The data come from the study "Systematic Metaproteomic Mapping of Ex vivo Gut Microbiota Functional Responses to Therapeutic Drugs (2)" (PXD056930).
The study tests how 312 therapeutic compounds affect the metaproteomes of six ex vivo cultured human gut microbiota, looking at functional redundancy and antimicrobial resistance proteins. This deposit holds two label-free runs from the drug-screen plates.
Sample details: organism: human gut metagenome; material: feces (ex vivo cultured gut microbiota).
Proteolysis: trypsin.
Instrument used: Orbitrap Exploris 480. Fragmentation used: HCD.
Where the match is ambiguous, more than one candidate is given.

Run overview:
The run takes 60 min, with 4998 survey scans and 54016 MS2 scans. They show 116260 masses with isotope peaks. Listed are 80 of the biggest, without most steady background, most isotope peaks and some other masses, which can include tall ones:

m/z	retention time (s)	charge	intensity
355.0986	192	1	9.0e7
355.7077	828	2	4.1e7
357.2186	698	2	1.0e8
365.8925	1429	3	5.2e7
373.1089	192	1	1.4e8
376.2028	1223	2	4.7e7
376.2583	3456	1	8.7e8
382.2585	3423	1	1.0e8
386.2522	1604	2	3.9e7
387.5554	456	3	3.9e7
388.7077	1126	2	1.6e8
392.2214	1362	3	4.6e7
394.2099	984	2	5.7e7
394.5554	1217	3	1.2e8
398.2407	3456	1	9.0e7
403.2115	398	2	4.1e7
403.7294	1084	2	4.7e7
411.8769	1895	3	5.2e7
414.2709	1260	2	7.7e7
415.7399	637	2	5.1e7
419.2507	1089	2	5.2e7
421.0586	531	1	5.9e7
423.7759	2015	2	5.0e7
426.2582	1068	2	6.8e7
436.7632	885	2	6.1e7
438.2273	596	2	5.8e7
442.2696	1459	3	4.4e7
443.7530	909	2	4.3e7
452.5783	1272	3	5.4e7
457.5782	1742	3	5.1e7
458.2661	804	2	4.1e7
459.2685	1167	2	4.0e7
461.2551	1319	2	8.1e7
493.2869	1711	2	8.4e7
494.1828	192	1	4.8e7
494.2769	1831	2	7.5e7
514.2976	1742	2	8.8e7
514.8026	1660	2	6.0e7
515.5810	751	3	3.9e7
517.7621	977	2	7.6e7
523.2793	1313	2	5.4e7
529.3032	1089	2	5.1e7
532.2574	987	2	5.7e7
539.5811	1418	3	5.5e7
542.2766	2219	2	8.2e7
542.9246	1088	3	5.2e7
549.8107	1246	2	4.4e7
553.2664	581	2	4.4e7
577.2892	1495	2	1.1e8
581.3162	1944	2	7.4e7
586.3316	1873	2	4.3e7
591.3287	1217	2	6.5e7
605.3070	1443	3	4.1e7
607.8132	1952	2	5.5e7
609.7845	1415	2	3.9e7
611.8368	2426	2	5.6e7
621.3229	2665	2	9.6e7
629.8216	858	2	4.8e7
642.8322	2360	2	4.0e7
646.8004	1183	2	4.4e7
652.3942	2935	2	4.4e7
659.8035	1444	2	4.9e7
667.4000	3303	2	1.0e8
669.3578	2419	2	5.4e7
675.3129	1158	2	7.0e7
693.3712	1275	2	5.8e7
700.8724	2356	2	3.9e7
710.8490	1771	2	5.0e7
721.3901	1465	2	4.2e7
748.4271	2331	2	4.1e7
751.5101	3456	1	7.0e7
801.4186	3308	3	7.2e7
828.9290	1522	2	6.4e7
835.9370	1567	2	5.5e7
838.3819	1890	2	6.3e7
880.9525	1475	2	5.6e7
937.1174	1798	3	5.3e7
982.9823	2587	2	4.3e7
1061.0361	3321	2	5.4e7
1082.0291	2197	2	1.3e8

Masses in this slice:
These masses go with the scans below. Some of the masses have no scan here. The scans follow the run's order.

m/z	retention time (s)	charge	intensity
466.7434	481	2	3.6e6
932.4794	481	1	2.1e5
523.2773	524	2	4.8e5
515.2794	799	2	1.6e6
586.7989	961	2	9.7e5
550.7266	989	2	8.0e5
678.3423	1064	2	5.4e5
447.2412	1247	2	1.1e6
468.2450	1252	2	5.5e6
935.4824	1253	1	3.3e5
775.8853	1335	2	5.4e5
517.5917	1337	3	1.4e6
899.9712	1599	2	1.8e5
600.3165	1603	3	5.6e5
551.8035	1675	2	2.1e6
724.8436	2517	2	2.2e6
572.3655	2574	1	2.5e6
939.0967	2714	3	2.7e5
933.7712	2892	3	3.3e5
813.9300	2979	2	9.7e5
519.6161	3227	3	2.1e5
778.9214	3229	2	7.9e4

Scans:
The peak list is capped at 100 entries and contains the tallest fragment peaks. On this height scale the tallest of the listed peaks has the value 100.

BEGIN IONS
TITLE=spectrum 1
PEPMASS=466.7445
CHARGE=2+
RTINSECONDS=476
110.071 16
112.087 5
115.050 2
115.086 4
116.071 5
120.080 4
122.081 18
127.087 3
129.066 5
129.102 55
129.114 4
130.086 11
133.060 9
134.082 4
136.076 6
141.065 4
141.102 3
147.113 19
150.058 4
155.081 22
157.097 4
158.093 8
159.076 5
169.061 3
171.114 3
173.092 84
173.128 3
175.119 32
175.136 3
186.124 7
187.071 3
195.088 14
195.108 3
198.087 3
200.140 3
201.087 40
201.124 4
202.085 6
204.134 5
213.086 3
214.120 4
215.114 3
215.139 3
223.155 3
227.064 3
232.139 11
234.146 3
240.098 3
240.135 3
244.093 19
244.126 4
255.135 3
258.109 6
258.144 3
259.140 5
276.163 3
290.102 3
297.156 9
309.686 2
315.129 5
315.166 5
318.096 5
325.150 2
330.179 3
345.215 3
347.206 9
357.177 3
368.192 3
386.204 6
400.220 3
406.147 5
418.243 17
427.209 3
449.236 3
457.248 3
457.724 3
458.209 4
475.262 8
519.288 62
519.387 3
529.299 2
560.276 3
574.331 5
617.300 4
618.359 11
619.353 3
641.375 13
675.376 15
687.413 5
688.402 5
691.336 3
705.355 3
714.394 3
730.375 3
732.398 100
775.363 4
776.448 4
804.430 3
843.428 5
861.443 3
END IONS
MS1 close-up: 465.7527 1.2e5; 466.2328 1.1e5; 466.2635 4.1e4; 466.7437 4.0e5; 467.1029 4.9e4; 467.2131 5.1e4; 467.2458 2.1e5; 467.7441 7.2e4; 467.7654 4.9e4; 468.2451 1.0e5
Ion assignments: 732.398 [y8] | 173.092 [a2] | 519.288 [y5] | 129.102 [int(GV-CO)] | 201.087 [b2] | 175.119 [y1] | 244.093 [int(EGG)] | 418.243 [y4] | 675.376 [y7] | 618.359 [y6] | 347.206 [y3] | 158.093 [y1-NH3] | 258.109 [b3] | 159.076 [int(EG-CO)] | 315.129 [b4] | 843.428 [y9-H2O] | 259.140 [y2-NH3] | 112.087 [imm(R-NH3)] | 315.166 [int(GGVT)] | 157.097 [int(GV)] | 214.120 [int(GGV)] | 201.124 [int(VT)] | 129.114 [imm(R)] | 187.071 [int(EG)] | 330.179 [y3-NH3] | 276.163 [y2] | 173.128 [int(VT-CO)] | 714.394 [y8-H2O] | 169.061 [int(EG-H2O)] | 861.443 [y9] | 240.135 [int(GVT-H2O)] | 258.144 [int(GVT)] | 240.098 [b3-H2O] | 309.686 [y6++] | 115.050 [int(GG)]
Proposed sequence: AEGGVTAATR
How sure: 99%
Competing matches: none

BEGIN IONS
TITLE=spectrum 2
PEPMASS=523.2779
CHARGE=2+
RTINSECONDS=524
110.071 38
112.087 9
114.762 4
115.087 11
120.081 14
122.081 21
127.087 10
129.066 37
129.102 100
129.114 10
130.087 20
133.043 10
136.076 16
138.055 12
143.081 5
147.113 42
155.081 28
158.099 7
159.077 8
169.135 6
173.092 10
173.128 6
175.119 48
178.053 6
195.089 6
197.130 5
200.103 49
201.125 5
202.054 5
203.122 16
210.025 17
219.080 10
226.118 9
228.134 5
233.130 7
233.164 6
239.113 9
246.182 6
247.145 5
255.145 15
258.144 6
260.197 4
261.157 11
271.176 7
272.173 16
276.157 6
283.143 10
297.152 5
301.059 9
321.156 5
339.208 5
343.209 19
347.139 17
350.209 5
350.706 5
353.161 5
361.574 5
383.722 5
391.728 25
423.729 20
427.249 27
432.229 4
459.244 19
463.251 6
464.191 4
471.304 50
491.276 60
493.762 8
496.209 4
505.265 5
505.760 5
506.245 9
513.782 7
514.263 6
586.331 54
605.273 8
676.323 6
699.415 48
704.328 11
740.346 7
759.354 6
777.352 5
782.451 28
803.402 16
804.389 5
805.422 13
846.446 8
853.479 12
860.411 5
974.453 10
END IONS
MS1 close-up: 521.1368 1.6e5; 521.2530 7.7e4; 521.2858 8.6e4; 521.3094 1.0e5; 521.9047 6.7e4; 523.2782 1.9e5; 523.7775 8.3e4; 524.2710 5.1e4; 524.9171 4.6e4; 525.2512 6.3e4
Ion assignments: 491.276 [precursor-CH4SO++] | 586.331 [y5] | 471.304 [y4] | 200.103 [b3] | 175.119 [y1] | 699.415 [y6] | 129.066 [b2] | 782.451 [y7-CH4SO] | 427.249 [y8-CH4SO++] | 391.728 [y7-CH4SO++] | 423.729 [y7++] | 343.209 [y3] | 459.244 [y8++] | 347.139 [b4] | 272.173 [y2] | 255.145 [y2-NH3] | 283.143 [b4-CH4SO] | 129.114 [imm(R)] | 112.087 [imm(R-NH3)] | 846.446 [y7] | 350.209 [y6++]
Proposed sequence: GAAM[+15.9949]IDKAPR
How sure: 99%
Competing matches: none

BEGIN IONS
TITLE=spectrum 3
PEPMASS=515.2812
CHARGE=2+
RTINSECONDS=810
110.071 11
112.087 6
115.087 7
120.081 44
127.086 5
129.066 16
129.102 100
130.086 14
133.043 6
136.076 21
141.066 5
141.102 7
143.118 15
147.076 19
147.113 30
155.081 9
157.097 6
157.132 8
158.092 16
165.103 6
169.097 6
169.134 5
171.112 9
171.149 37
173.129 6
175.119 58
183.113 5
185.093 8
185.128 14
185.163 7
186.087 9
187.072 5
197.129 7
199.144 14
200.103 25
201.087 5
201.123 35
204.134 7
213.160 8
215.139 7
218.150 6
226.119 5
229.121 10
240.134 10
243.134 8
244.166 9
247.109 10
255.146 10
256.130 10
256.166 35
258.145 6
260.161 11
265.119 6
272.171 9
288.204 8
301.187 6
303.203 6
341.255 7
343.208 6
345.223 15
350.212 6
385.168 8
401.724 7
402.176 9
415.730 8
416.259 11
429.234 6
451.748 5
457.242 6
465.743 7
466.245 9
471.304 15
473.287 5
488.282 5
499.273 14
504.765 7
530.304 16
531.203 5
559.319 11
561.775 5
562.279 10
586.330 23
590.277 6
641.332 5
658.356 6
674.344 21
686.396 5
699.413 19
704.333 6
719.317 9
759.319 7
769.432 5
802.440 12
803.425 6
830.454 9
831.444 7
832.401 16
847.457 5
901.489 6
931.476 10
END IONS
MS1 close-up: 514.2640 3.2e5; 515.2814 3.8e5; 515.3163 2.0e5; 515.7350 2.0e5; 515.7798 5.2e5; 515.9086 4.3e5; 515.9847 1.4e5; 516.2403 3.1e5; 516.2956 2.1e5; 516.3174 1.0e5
Against scan 2, this peptide measures about 15.99 Da lighter. The peaks in common include scan 2's b3, y1, y2, y3, y4, y5, y6 and y6++. Shifted by that mass, divided by the ion's charge: that scan's y7 to 830.454, y7++ to 415.730.
Ion assignments: 175.119 [y1] | 200.103 [b3] | 586.330 [y5] | 699.413 [y6] | 129.066 [b2] | 158.092 [y1-NH3] | 471.304 [y4] | 255.146 [y2-NH3] | 830.454 [y7] | 272.171 [y2] | 415.730 [y7++] | 343.208 [y3] | 901.489 [y8] | 112.087 [imm(R-NH3)] | 350.212 [y6++]
Proposed sequence: GAAMIDKAPR
How sure: 99%
Competing matches: none

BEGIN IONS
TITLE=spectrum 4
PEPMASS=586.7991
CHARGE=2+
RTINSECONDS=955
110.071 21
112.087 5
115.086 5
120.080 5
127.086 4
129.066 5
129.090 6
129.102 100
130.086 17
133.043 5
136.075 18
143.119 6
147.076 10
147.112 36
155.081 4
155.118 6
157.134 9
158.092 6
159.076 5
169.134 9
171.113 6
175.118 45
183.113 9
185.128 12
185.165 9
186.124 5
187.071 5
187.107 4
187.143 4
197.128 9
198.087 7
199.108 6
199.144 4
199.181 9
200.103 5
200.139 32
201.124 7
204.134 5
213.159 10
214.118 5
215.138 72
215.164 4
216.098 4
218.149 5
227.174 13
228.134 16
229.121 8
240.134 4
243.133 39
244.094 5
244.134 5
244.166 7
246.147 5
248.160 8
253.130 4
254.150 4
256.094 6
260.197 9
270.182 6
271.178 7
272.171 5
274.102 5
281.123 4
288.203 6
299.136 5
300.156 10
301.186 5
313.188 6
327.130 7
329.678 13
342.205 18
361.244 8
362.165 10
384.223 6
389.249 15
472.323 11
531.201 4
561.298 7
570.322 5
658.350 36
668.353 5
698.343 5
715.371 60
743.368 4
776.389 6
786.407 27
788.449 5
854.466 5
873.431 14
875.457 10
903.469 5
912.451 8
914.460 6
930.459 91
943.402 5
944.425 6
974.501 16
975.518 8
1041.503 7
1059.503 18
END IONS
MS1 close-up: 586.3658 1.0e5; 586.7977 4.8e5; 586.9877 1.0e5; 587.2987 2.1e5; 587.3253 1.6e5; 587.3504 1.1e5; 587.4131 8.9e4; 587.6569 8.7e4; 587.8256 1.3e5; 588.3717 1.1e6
Ion assignments: 930.459 [y10] | 215.138 [a2] | 715.371 [y7] | 175.118 [y1] | 243.133 [b2] | 658.350 [y6] | 786.407 [y8] | 1059.503 [y11] | 389.249 [y3] | 329.678 [y6++] | 300.156 [b3] | 912.451 [y10-H2O] | 1041.503 [y11-H2O] | 327.130 [int(GPGD)] | 198.087 [int(GSA-H2O)] | 271.178 [y2-NH3] | 561.298 [y5] | 158.092 [y1-NH3] | 256.094 [int(EGS-H2O)] | 288.203 [y2] | 159.076 [int(SA)] | 698.343 [y7-NH3] | 274.102 [int(EGS)] | 129.066 [int(AG)] | 187.071 [int(EG)] | 112.087 [imm(R-NH3)] | 216.098 [int(GSA)] | 155.081 [int(GP)] | 127.086 [int(GP-CO)]
Proposed sequence: LEGSAGPGDTIR
How sure: 99%
Competing matches: none

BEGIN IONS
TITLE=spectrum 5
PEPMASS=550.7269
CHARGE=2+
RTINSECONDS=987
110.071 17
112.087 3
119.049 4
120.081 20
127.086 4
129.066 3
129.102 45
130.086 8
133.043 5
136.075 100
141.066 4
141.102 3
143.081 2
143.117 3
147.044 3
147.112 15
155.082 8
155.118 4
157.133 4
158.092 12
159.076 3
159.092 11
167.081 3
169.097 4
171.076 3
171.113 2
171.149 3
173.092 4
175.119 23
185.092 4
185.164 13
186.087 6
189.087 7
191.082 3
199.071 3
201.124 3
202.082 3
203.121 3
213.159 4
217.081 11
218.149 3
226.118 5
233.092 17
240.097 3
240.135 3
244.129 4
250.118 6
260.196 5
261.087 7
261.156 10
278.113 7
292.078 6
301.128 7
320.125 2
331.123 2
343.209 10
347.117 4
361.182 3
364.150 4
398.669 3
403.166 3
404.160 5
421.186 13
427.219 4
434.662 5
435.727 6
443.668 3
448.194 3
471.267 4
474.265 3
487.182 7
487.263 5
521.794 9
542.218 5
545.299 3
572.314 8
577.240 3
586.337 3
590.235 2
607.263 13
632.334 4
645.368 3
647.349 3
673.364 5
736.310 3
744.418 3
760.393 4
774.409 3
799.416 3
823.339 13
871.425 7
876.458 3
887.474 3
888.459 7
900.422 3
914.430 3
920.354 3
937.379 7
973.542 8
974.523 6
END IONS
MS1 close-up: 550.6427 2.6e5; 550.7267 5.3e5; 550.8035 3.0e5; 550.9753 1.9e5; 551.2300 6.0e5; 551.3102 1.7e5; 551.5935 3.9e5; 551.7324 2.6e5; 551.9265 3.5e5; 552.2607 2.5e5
Ion assignments: 136.075 [imm(Y)] | 129.102 [y1-H2O] | 147.112 [y1] | 607.263 [y4] | 823.339 [y6] | 421.186 [y3] | 159.092 [imm(W)] | 261.156 [y2] | 130.086 [y1-NH3] | 261.087 [b2-NH3] | 278.113 [b2] | 937.379 [y7] | 250.118 [a2] | 542.218 [precursor-NH3++] | 133.043 [imm(C(cam))] | 404.160 [y3-NH3] | 244.129 [y2-NH3] | 920.354 [y7-NH3] | 736.310 [y5] | 403.166 [y6-H2O++] | 331.123 [int(NSE)] | 590.235 [y4-NH3]
Proposed sequence: YNSEWC[+57.0215]NK
How sure: 99%
Competing matches: none

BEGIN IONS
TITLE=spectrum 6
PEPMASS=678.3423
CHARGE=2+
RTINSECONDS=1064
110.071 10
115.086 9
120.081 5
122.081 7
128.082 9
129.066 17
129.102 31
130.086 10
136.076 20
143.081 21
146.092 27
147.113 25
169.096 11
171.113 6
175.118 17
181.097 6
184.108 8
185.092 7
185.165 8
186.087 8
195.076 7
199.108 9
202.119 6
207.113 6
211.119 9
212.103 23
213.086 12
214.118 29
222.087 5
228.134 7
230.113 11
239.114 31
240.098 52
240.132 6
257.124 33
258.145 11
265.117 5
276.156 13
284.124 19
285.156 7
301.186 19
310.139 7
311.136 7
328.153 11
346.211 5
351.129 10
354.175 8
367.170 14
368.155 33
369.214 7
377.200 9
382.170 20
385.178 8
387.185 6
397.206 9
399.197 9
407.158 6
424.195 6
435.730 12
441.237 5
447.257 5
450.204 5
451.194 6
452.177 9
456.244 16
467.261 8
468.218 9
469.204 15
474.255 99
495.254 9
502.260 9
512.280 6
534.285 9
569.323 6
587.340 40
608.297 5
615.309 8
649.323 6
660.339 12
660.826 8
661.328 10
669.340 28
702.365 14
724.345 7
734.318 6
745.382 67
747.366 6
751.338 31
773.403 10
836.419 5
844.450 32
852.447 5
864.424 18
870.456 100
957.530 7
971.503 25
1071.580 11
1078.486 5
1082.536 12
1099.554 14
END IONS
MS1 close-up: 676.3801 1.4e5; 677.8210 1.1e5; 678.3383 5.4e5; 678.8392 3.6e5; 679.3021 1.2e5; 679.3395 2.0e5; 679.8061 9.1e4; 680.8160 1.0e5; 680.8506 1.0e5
Ion assignments: 870.456 [y8] | 474.255 [y4] | 240.098 [b2-NH3] | 587.340 [y5] | 257.124 [b2] | 368.155 [b3-NH3] | 129.102 [y1-H2O] | 239.114 [b2-H2O] | 751.338 [b7-H2O] | 669.340 [precursor-H2O++] | 147.113 [y1] | 971.503 [y9] | 212.103 [int(QT-H2O)] | 284.124 [int(PAD)] | 864.424 [b8-H2O] | 456.244 [y4-H2O] | 469.204 [b4-NH3] | 702.365 [y6] | 367.170 [b3-H2O] | 1099.554 [y10] | 276.156 [y2] | 435.730 [y8++] | 1082.536 [y10-NH3] | 258.145 [y2-H2O] | 230.113 [int(QT)] | 169.096 [int(PA)] | 773.403 [y7] | 130.086 [y1-NH3] | 199.108 [int(TP)] | 397.206 [int(PADL)] | 468.218 [b4-H2O] | 377.200 [y3] | 385.178 [b3] | 202.119 [int(QT-CO)] | 569.323 [y5-H2O] | 181.097 [int(TP-H2O)] | 171.113 [int(TP-CO)] | 441.237 [int(LPTE)] | 852.447 [y8-H2O]
Proposed sequence: QQQTPADLPTEK
How sure: 99%
Competing matches: none

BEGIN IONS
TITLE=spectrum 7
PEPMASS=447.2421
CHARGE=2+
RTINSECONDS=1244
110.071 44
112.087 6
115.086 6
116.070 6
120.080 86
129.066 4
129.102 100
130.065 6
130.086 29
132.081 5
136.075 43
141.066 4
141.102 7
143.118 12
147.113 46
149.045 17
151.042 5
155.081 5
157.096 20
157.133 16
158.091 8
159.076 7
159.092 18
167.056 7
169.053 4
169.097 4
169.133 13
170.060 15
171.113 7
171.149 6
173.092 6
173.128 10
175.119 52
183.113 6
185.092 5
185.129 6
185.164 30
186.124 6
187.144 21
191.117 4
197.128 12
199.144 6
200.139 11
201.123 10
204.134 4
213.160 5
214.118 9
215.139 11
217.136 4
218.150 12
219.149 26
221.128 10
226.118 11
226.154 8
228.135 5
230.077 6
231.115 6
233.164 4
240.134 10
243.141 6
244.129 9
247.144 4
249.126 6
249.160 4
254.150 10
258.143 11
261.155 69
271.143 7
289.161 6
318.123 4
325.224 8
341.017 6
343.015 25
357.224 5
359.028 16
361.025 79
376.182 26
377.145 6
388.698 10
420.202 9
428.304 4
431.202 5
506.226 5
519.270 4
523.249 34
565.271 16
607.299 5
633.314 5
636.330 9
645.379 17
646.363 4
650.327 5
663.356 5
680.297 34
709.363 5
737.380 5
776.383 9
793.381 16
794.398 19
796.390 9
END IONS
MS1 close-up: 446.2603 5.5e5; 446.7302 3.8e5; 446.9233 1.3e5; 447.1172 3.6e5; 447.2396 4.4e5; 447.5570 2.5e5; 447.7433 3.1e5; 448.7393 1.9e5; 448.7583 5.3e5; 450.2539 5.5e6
Ion assignments: 129.102 [a2] | 120.080 [imm(F)] | 261.155 [y2] | 147.113 [y1] | 523.249 [y4] | 130.086 [y1-NH3] | 376.182 [y3] | 157.096 [b2] | 794.398 [y7] | 258.143 [b3] | 388.698 [y7-H2O++] | 240.134 [b3-H2O] | 636.330 [y5] | 244.129 [y2-NH3] | 776.383 [y7-H2O] | 377.145 [int(FN[+0.9840]N)] | 737.380 [y6] | 506.226 [y4-NH3] | 633.314 [b6]
Proposed sequence: VGTIFN[+0.9840]NK
How sure: 95%
Competing matches: none

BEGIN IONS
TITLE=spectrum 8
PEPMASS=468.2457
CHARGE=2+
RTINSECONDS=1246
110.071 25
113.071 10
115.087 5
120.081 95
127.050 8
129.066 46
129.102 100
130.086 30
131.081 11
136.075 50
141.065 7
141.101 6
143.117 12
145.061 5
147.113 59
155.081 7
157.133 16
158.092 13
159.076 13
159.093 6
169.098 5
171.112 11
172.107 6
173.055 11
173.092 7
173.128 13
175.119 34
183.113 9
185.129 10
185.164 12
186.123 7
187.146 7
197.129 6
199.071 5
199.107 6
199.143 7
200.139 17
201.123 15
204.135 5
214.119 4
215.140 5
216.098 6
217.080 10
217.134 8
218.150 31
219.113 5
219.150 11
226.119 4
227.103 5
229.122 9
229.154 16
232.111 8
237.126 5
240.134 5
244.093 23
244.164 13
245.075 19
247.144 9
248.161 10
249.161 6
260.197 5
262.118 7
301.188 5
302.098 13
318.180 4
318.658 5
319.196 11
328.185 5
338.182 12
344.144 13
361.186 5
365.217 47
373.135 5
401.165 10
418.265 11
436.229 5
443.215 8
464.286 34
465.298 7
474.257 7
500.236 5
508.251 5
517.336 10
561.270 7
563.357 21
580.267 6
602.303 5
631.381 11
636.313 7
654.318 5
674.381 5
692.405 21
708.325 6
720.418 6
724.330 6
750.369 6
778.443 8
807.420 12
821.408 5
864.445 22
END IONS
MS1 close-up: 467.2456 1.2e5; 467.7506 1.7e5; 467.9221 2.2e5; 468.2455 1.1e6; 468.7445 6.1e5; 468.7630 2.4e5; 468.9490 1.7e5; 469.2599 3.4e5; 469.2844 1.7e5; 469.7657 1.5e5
Ion assignments: 129.102 [y1-H2O] | 120.081 [imm(F)] | 147.113 [y1] | 365.217 [y3] | 129.066 [b2] | 464.286 [y4] | 218.150 [y2] | 130.086 [y1-NH3] | 244.093 [b3] | 864.445 [y8] | 563.357 [y5] | 200.139 [y2-H2O] | 201.123 [y2-NH3] | 344.144 [int(DEV)] | 302.098 [int(GDE)] | 807.420 [y7] | 401.165 [int(GDEV)] | 443.215 [int(DEVV)] | 216.098 [a3] | 674.381 [y6-H2O] | 328.185 [int(EVV)] | 373.135 [b4] | 318.180 [int(VFA)]
Proposed sequence: AGDEVVFAK
How sure: 99%
Competing matches: none

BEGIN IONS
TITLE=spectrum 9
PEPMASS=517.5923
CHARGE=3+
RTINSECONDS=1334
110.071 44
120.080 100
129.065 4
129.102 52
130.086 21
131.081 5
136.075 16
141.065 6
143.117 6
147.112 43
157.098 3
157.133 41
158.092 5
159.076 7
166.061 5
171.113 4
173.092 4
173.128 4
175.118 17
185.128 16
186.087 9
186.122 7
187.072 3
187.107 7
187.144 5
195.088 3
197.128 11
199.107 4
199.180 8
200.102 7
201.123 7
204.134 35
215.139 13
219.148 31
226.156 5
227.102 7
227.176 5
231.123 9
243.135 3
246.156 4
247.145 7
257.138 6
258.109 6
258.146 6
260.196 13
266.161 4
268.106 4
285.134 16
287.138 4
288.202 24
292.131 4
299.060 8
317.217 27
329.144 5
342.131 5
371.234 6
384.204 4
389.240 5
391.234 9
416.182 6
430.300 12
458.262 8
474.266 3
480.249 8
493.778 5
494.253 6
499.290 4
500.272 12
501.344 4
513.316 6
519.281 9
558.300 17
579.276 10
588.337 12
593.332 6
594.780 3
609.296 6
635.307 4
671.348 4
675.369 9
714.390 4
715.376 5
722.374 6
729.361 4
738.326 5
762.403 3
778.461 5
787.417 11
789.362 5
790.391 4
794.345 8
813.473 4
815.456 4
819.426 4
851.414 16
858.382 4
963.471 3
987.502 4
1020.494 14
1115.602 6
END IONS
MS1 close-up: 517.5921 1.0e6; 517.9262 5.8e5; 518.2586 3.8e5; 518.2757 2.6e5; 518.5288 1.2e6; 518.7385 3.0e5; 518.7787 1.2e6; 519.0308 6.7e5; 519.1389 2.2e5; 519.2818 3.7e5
Ion assignments: 120.080 [imm(F)] | 129.102 [y1-H2O] | 110.071 [imm(H)] | 147.112 [y1] | 219.148 [a2] | 130.086 [y1-NH3] | 1020.494 [y11] | 260.196 [y2] | 588.337 [y5] | 500.272 [y4-NH3] | 579.276 [y12++] | 675.369 [y6] | 186.122 [y3-H2O++] | 247.145 [b2] | 257.138 [b4-H2O++] | 371.234 [y3-H2O] | 389.240 [y3] | 329.144 [int(AQE)] | 789.362 [b8] | 858.382 [b9-H2O] | 819.426 [y8] | 499.290 [y4-H2O] | 384.204 [int(VFH)] | 762.403 [y7] | 963.471 [y10]
Proposed sequence: FVFHGGSGSSAQEIK
How sure: 99%
Competing matches: none

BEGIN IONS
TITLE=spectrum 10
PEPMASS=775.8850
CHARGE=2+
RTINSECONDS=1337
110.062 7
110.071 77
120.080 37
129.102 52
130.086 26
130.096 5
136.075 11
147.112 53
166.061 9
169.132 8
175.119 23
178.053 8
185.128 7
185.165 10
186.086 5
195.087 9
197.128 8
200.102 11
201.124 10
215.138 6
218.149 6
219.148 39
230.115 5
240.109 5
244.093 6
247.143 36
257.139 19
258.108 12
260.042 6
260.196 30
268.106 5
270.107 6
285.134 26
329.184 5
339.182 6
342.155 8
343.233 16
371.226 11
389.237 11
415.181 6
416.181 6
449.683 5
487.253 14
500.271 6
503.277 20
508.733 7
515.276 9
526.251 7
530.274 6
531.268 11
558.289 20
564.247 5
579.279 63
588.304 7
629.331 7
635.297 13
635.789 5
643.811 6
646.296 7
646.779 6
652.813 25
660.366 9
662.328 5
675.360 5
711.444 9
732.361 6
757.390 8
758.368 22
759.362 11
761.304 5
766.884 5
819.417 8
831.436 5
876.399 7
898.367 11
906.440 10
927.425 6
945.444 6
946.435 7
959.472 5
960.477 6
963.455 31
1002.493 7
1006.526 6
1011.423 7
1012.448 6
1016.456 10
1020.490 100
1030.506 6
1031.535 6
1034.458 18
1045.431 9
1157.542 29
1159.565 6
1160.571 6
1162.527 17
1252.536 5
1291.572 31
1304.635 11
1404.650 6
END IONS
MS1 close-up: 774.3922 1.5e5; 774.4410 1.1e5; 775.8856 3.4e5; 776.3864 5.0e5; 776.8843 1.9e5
The same neutral mass as scan 9, at another charge and at about the same time. Shared peaks include scan 9's b2, y1, y2, y3, y6, y8, y11 and y12++.
Ion assignments: 1020.490 [y11] | 110.071 [imm(H)] | 579.279 [y12++] | 147.112 [y1] | 129.102 [y1-H2O] | 219.148 [a2] | 120.080 [imm(F)] | 247.143 [b2] | 1291.572 [b13] | 260.196 [y2] | 1157.542 [y12] | 285.134 [int(FH)] | 130.086 [y1-NH3] | 652.813 [y13++] | 503.277 [a4] | 257.139 [int(FH-CO)] | 1034.458 [b11] | 1162.527 [b12] | 258.108 [int(QE)] | 200.102 [int(AQ)] | 1304.635 [y13] | 531.268 [b4] | 371.226 [y3-H2O] | 389.237 [y3] | 906.440 [y9] | 1016.456 [b11-H2O] | 195.087 [int(HG)] | 342.155 [int(FHG)] | 819.417 [y8] | 646.296 [b13++] | 508.733 [b11-H2O++] | 876.399 [b9] | 946.435 [y10-NH3] | 1002.493 [y11-H2O] | 1404.650 [b14] | 500.271 [y4-NH3] | 643.811 [y13-H2O++] | 675.360 [y6] | 766.884 [precursor-H2O++] | 230.115 [int(QE-CO)]
Proposed sequence: FVFHGGSGSSAQEIK
How sure: 99%
Competing matches: none

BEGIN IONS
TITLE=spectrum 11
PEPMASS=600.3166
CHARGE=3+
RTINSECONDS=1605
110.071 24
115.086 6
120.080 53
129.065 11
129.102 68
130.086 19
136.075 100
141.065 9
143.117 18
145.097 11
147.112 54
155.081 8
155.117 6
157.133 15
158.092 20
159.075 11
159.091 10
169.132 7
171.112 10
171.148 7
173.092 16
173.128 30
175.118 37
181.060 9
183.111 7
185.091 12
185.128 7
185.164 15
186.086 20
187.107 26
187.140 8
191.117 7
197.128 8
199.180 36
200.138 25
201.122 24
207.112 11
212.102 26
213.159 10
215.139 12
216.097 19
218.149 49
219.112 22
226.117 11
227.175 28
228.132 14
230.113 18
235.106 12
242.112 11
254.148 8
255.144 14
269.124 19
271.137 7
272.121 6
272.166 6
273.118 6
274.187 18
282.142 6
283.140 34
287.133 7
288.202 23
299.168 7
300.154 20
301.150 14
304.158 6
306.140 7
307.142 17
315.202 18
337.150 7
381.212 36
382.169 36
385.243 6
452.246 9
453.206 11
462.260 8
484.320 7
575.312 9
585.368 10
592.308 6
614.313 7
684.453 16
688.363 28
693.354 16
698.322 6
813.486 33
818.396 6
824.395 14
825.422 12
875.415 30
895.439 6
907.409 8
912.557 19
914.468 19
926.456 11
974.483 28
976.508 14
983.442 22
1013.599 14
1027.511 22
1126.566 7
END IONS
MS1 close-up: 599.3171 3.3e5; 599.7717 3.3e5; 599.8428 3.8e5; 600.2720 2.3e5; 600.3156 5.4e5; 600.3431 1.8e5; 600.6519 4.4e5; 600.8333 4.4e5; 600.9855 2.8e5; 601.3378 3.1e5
Ion assignments: 129.102 [y1-H2O] | 147.112 [y1] | 120.080 [imm(F)] | 218.149 [y2] | 283.140 [b4-H2O] | 688.363 [y6] | 212.102 [b3-H2O] | 200.138 [y2-H2O] | 110.071 [imm(H)] | 201.122 [y2-NH3] | 1027.511 [y9] | 130.086 [y1-NH3] | 315.202 [y3] | 230.113 [b3] | 693.354 [y13++] | 301.150 [b4] | 825.422 [y7] | 129.065 [b2] | 614.313 [y11++]
Proposed sequence: GATAIGTTVTTHPEFPAK
How sure: 99%
Competing matches: none

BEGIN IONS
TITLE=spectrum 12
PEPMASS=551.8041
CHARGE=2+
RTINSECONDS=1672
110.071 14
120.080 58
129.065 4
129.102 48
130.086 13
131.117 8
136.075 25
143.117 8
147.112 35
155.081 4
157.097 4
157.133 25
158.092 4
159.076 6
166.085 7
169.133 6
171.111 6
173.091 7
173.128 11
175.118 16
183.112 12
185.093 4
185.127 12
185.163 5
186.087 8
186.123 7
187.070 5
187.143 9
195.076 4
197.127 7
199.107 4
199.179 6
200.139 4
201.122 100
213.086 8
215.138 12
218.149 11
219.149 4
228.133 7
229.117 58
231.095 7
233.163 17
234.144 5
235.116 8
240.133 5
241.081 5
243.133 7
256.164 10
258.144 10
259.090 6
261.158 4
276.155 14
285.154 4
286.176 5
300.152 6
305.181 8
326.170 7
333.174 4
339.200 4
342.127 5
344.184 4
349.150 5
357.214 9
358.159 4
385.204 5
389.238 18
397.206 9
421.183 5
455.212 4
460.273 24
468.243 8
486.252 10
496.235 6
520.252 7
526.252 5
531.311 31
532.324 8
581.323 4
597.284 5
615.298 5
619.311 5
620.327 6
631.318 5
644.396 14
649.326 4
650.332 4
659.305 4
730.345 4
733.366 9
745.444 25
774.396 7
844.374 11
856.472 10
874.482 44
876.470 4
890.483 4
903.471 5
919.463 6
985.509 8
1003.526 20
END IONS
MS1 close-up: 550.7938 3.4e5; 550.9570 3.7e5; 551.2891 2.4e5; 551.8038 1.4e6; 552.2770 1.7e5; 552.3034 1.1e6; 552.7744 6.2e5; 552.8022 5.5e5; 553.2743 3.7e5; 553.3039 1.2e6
Ion assignments: 201.122 [a2] | 229.117 [b2] | 129.102 [y1-H2O] | 874.482 [y8] | 147.112 [y1] | 531.311 [y5] | 745.444 [y7] | 460.273 [y4] | 1003.526 [y9] | 389.238 [y3] | 644.396 [y6] | 276.155 [y2] | 130.086 [y1-NH3] | 258.144 [y2-H2O] | 256.164 [int(LAA)] | 856.472 [y8-H2O] | 357.214 [int(TLAA)] | 985.509 [y9-H2O] | 385.204 [int(AALE)] | 286.176 [int(TLA)] | 358.159 [b3]
Proposed sequence: VEETLAALEK
How sure: 99%
Competing matches: none
Further peaks fit a co-eluting peptide: FLNAYYDAK, charge 2, m/z 552.77; its peaks: 218.149 [y2] | 261.158 [b2] | 333.174 [y3] | 496.235 [y4] | 659.305 [y5] | 844.374 [y7]

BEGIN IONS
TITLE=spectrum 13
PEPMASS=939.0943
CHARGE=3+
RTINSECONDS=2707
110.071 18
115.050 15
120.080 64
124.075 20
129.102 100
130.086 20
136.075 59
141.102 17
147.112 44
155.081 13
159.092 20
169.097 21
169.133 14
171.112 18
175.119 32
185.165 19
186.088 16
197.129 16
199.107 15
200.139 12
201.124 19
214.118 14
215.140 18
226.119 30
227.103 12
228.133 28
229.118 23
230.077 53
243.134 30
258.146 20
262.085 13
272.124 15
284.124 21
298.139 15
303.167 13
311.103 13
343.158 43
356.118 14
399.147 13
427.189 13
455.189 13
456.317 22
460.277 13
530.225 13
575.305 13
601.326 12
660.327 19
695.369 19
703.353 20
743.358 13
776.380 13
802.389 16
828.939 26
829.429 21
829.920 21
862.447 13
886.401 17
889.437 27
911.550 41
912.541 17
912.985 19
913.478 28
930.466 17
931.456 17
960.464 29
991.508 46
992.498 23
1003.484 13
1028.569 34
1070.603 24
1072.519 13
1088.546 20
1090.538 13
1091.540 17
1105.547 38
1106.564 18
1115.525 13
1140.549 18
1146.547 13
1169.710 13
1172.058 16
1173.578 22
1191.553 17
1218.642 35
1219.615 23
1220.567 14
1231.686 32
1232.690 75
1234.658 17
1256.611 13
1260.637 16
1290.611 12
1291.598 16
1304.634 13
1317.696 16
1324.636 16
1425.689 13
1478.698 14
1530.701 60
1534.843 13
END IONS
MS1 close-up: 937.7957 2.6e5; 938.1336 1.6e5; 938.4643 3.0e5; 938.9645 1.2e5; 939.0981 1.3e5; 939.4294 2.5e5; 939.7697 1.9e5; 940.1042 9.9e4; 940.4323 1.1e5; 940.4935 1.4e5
Ion assignments: 129.102 [y1-H2O] | 120.080 [imm(F)] | 1530.701 [y13] | 136.075 [imm(Y)] | 230.077 [b3] | 147.112 [y1] | 960.464 [y8] | 889.437 [y7] | 829.920 [y14++] | 703.353 [y6] | 130.086 [y1-NH3] | 1088.546 [y9] | 159.092 [imm(W)] | 258.146 [y2-H2O] | 1172.058 [y19++] | 115.050 [b2] | 356.118 [b5-H2O] | 460.277 [y4] | 575.305 [y5] | 1304.634 [y11] | 1256.611 [y21-NH3++] | 1090.538 [y18++] | 455.189 [b6-H2O]
Proposed sequence: GGDGSVYM[+15.9949]LNFKPETDQAWQDLAEK
How sure: 90%
Competing matches: none

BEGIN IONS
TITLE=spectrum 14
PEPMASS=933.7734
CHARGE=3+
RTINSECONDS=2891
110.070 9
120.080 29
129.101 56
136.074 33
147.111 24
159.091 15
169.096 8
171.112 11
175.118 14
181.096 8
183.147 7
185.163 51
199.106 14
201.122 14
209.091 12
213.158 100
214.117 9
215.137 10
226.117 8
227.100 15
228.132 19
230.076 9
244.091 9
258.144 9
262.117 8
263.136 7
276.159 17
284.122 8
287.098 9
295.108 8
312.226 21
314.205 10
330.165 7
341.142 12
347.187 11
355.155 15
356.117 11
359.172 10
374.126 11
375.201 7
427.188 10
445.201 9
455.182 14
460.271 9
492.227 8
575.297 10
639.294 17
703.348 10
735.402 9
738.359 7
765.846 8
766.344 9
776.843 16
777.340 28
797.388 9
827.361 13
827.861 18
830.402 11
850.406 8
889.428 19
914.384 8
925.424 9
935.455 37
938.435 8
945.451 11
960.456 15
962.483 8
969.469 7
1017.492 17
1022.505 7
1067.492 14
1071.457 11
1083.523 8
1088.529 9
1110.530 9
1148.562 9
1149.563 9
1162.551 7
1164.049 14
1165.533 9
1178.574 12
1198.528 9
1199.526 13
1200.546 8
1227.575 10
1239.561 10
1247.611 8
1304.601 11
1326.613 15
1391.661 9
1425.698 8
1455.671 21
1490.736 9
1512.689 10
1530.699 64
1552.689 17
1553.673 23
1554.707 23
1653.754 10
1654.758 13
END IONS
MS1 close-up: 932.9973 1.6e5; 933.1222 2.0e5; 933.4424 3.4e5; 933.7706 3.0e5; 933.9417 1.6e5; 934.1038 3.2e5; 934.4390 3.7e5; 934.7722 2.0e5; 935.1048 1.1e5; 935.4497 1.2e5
Relative to scan 13, the neutral mass is about 15.96 Da lighter. Shared peaks include scan 13's b3, y1, y4, y5, y6, y7, y9 and y13.
Ion assignments: 1530.699 [y13] | 129.101 [y1-H2O] | 136.074 [imm(Y)] | 120.080 [imm(F)] | 147.111 [y1] | 889.428 [y7] | 276.159 [y2] | 960.456 [y16++] | 159.091 [imm(W)] | 455.182 [b6-H2O] | 1164.049 [y19++] | 1304.601 [y11] | 356.117 [b5-H2O] | 374.126 [b5] | 347.187 [y3] | 1512.689 [y13-H2O] | 359.172 [int(MLN)] | 703.348 [y6] | 575.297 [y5] | 230.076 [b3] | 766.344 [y13++ 13C] | 287.098 [b4] | 460.271 [y4] | 1088.529 [y9] | 258.144 [y2-H2O] | 765.846 [y13++] | 330.165 [y3-NH3] | 375.201 [int(LNF)]
Proposed sequence: GGDGSVYMLNFKPETDQAWQDLAEK
How sure: 98%
Competing matches: none

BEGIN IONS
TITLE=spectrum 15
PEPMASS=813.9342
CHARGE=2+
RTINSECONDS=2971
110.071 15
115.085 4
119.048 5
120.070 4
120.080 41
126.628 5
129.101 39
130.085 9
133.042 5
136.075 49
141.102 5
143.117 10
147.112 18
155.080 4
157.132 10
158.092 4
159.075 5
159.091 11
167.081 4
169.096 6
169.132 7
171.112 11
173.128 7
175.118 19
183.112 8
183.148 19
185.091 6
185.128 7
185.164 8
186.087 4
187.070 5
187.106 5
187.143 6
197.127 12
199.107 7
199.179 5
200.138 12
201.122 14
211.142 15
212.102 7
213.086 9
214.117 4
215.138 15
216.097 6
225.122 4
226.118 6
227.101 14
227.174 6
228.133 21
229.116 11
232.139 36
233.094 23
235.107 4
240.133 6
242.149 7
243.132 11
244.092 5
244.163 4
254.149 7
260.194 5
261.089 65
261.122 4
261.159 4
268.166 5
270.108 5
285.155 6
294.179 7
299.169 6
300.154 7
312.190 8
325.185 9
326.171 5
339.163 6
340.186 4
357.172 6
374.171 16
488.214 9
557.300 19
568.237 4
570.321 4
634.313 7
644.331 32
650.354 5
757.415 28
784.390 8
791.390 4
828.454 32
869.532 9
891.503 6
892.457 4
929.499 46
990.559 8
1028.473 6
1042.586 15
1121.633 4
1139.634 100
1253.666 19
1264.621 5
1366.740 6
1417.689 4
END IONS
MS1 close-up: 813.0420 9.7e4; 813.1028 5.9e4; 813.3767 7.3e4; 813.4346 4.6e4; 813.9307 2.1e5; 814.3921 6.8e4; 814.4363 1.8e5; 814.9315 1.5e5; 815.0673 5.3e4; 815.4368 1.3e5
Ion assignments: 1139.634 [y11] | 261.089 [b2] | 929.499 [y9] | 232.139 [y2] | 644.331 [y6] | 828.454 [y8] | 757.415 [y7] | 233.094 [a2] | 228.133 [int(LN)] | 183.148 [int(PL-CO)] | 557.300 [y5] | 175.118 [y1] | 1253.666 [y12] | 374.171 [b3] | 1042.586 [y10] | 215.138 [int(LT)] | 211.142 [int(PL)] | 201.122 [int(LS)] | 197.127 [int(LT-H2O)] | 200.138 [int(LN-CO)] | 243.132 [int(EL)] | 229.116 [int(ID)] | 157.132 [int(AL-CO)] | 488.214 [b4] | 325.185 [int(LNP)] | 183.112 [int(LS-H2O)] | 312.190 [int(PLT)] | 185.128 [int(AL)] | 212.102 [int(NP)] | 294.179 [int(PLT-H2O)] | 173.128 [int(LS-CO)] | 187.143 [int(LT-CO)] | 357.172 [int(ELN)] | 339.163 [int(ELN-H2O)] | 185.091 [int(SP)] | 326.171 [int(PID)] | 1121.633 [y11-H2O] | 570.321 [y11++] | 568.237 [b5-NH3] | 158.092 [y1-NH3] | 167.081 [int(SP-H2O)] | 225.122 [int(EL-H2O)]
Proposed sequence: MELNPLTALSPIDGR
How sure: 99%
Competing matches: none

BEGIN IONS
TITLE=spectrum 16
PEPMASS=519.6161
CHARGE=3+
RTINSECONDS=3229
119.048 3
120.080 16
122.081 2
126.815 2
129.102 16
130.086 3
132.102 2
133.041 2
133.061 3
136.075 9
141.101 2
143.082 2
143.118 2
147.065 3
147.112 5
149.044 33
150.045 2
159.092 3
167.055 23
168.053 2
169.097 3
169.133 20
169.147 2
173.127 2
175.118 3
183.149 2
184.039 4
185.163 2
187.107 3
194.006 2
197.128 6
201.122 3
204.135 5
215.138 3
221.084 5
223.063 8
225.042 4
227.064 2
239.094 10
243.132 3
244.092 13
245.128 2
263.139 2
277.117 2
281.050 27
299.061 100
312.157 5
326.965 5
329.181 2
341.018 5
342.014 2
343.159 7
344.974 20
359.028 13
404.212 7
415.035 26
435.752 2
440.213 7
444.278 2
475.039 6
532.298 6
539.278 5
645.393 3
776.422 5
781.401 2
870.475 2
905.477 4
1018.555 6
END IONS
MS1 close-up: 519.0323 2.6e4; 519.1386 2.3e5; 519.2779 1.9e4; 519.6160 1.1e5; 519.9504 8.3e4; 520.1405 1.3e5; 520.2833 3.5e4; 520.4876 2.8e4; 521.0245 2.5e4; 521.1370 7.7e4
Ion assignments: 169.133 [a2] | 129.102 [y1-H2O] | 404.212 [y4] | 440.213 [b4] | 1018.555 [y9] | 197.128 [b2] | 147.112 [y1] | 776.422 [y7] | 312.157 [b3] | 539.278 [b5] | 204.135 [y2] | 905.477 [y8] | 187.107 [y2-NH3] | 130.086 [y1-NH3] | 645.393 [y6] | 781.401 [b7]
Proposed sequence: PVDQVLEMLKAEGK
How sure: 99%
Competing matches: none

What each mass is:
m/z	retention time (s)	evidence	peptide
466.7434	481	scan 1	AEGGVTAATR
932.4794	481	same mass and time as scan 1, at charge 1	AEGGVTAATR
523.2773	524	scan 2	GAAM[+15.9949]IDKAPR
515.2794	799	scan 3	GAAMIDKAPR
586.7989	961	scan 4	LEGSAGPGDTIR
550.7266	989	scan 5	YNSEWC[+57.0215]NK
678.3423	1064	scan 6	QQQTPADLPTEK
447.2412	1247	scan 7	VGTIFN[+0.9840]NK
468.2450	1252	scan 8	AGDEVVFAK
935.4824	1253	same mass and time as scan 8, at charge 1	AGDEVVFAK
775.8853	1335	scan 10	FVFHGGSGSSAQEIK
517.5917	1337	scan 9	FVFHGGSGSSAQEIK
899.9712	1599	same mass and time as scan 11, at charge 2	GATAIGTTVTTHPEFPAK
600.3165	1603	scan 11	GATAIGTTVTTHPEFPAK
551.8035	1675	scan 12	VEETLAALEK
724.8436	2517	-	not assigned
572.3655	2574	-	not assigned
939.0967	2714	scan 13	GGDGSVYM[+15.9949]LNFKPETDQAWQDLAEK
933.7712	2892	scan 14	GGDGSVYMLNFKPETDQAWQDLAEK
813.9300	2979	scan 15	MELNPLTALSPIDGR
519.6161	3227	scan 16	PVDQVLEMLKAEGK
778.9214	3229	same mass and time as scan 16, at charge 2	PVDQVLEMLKAEGK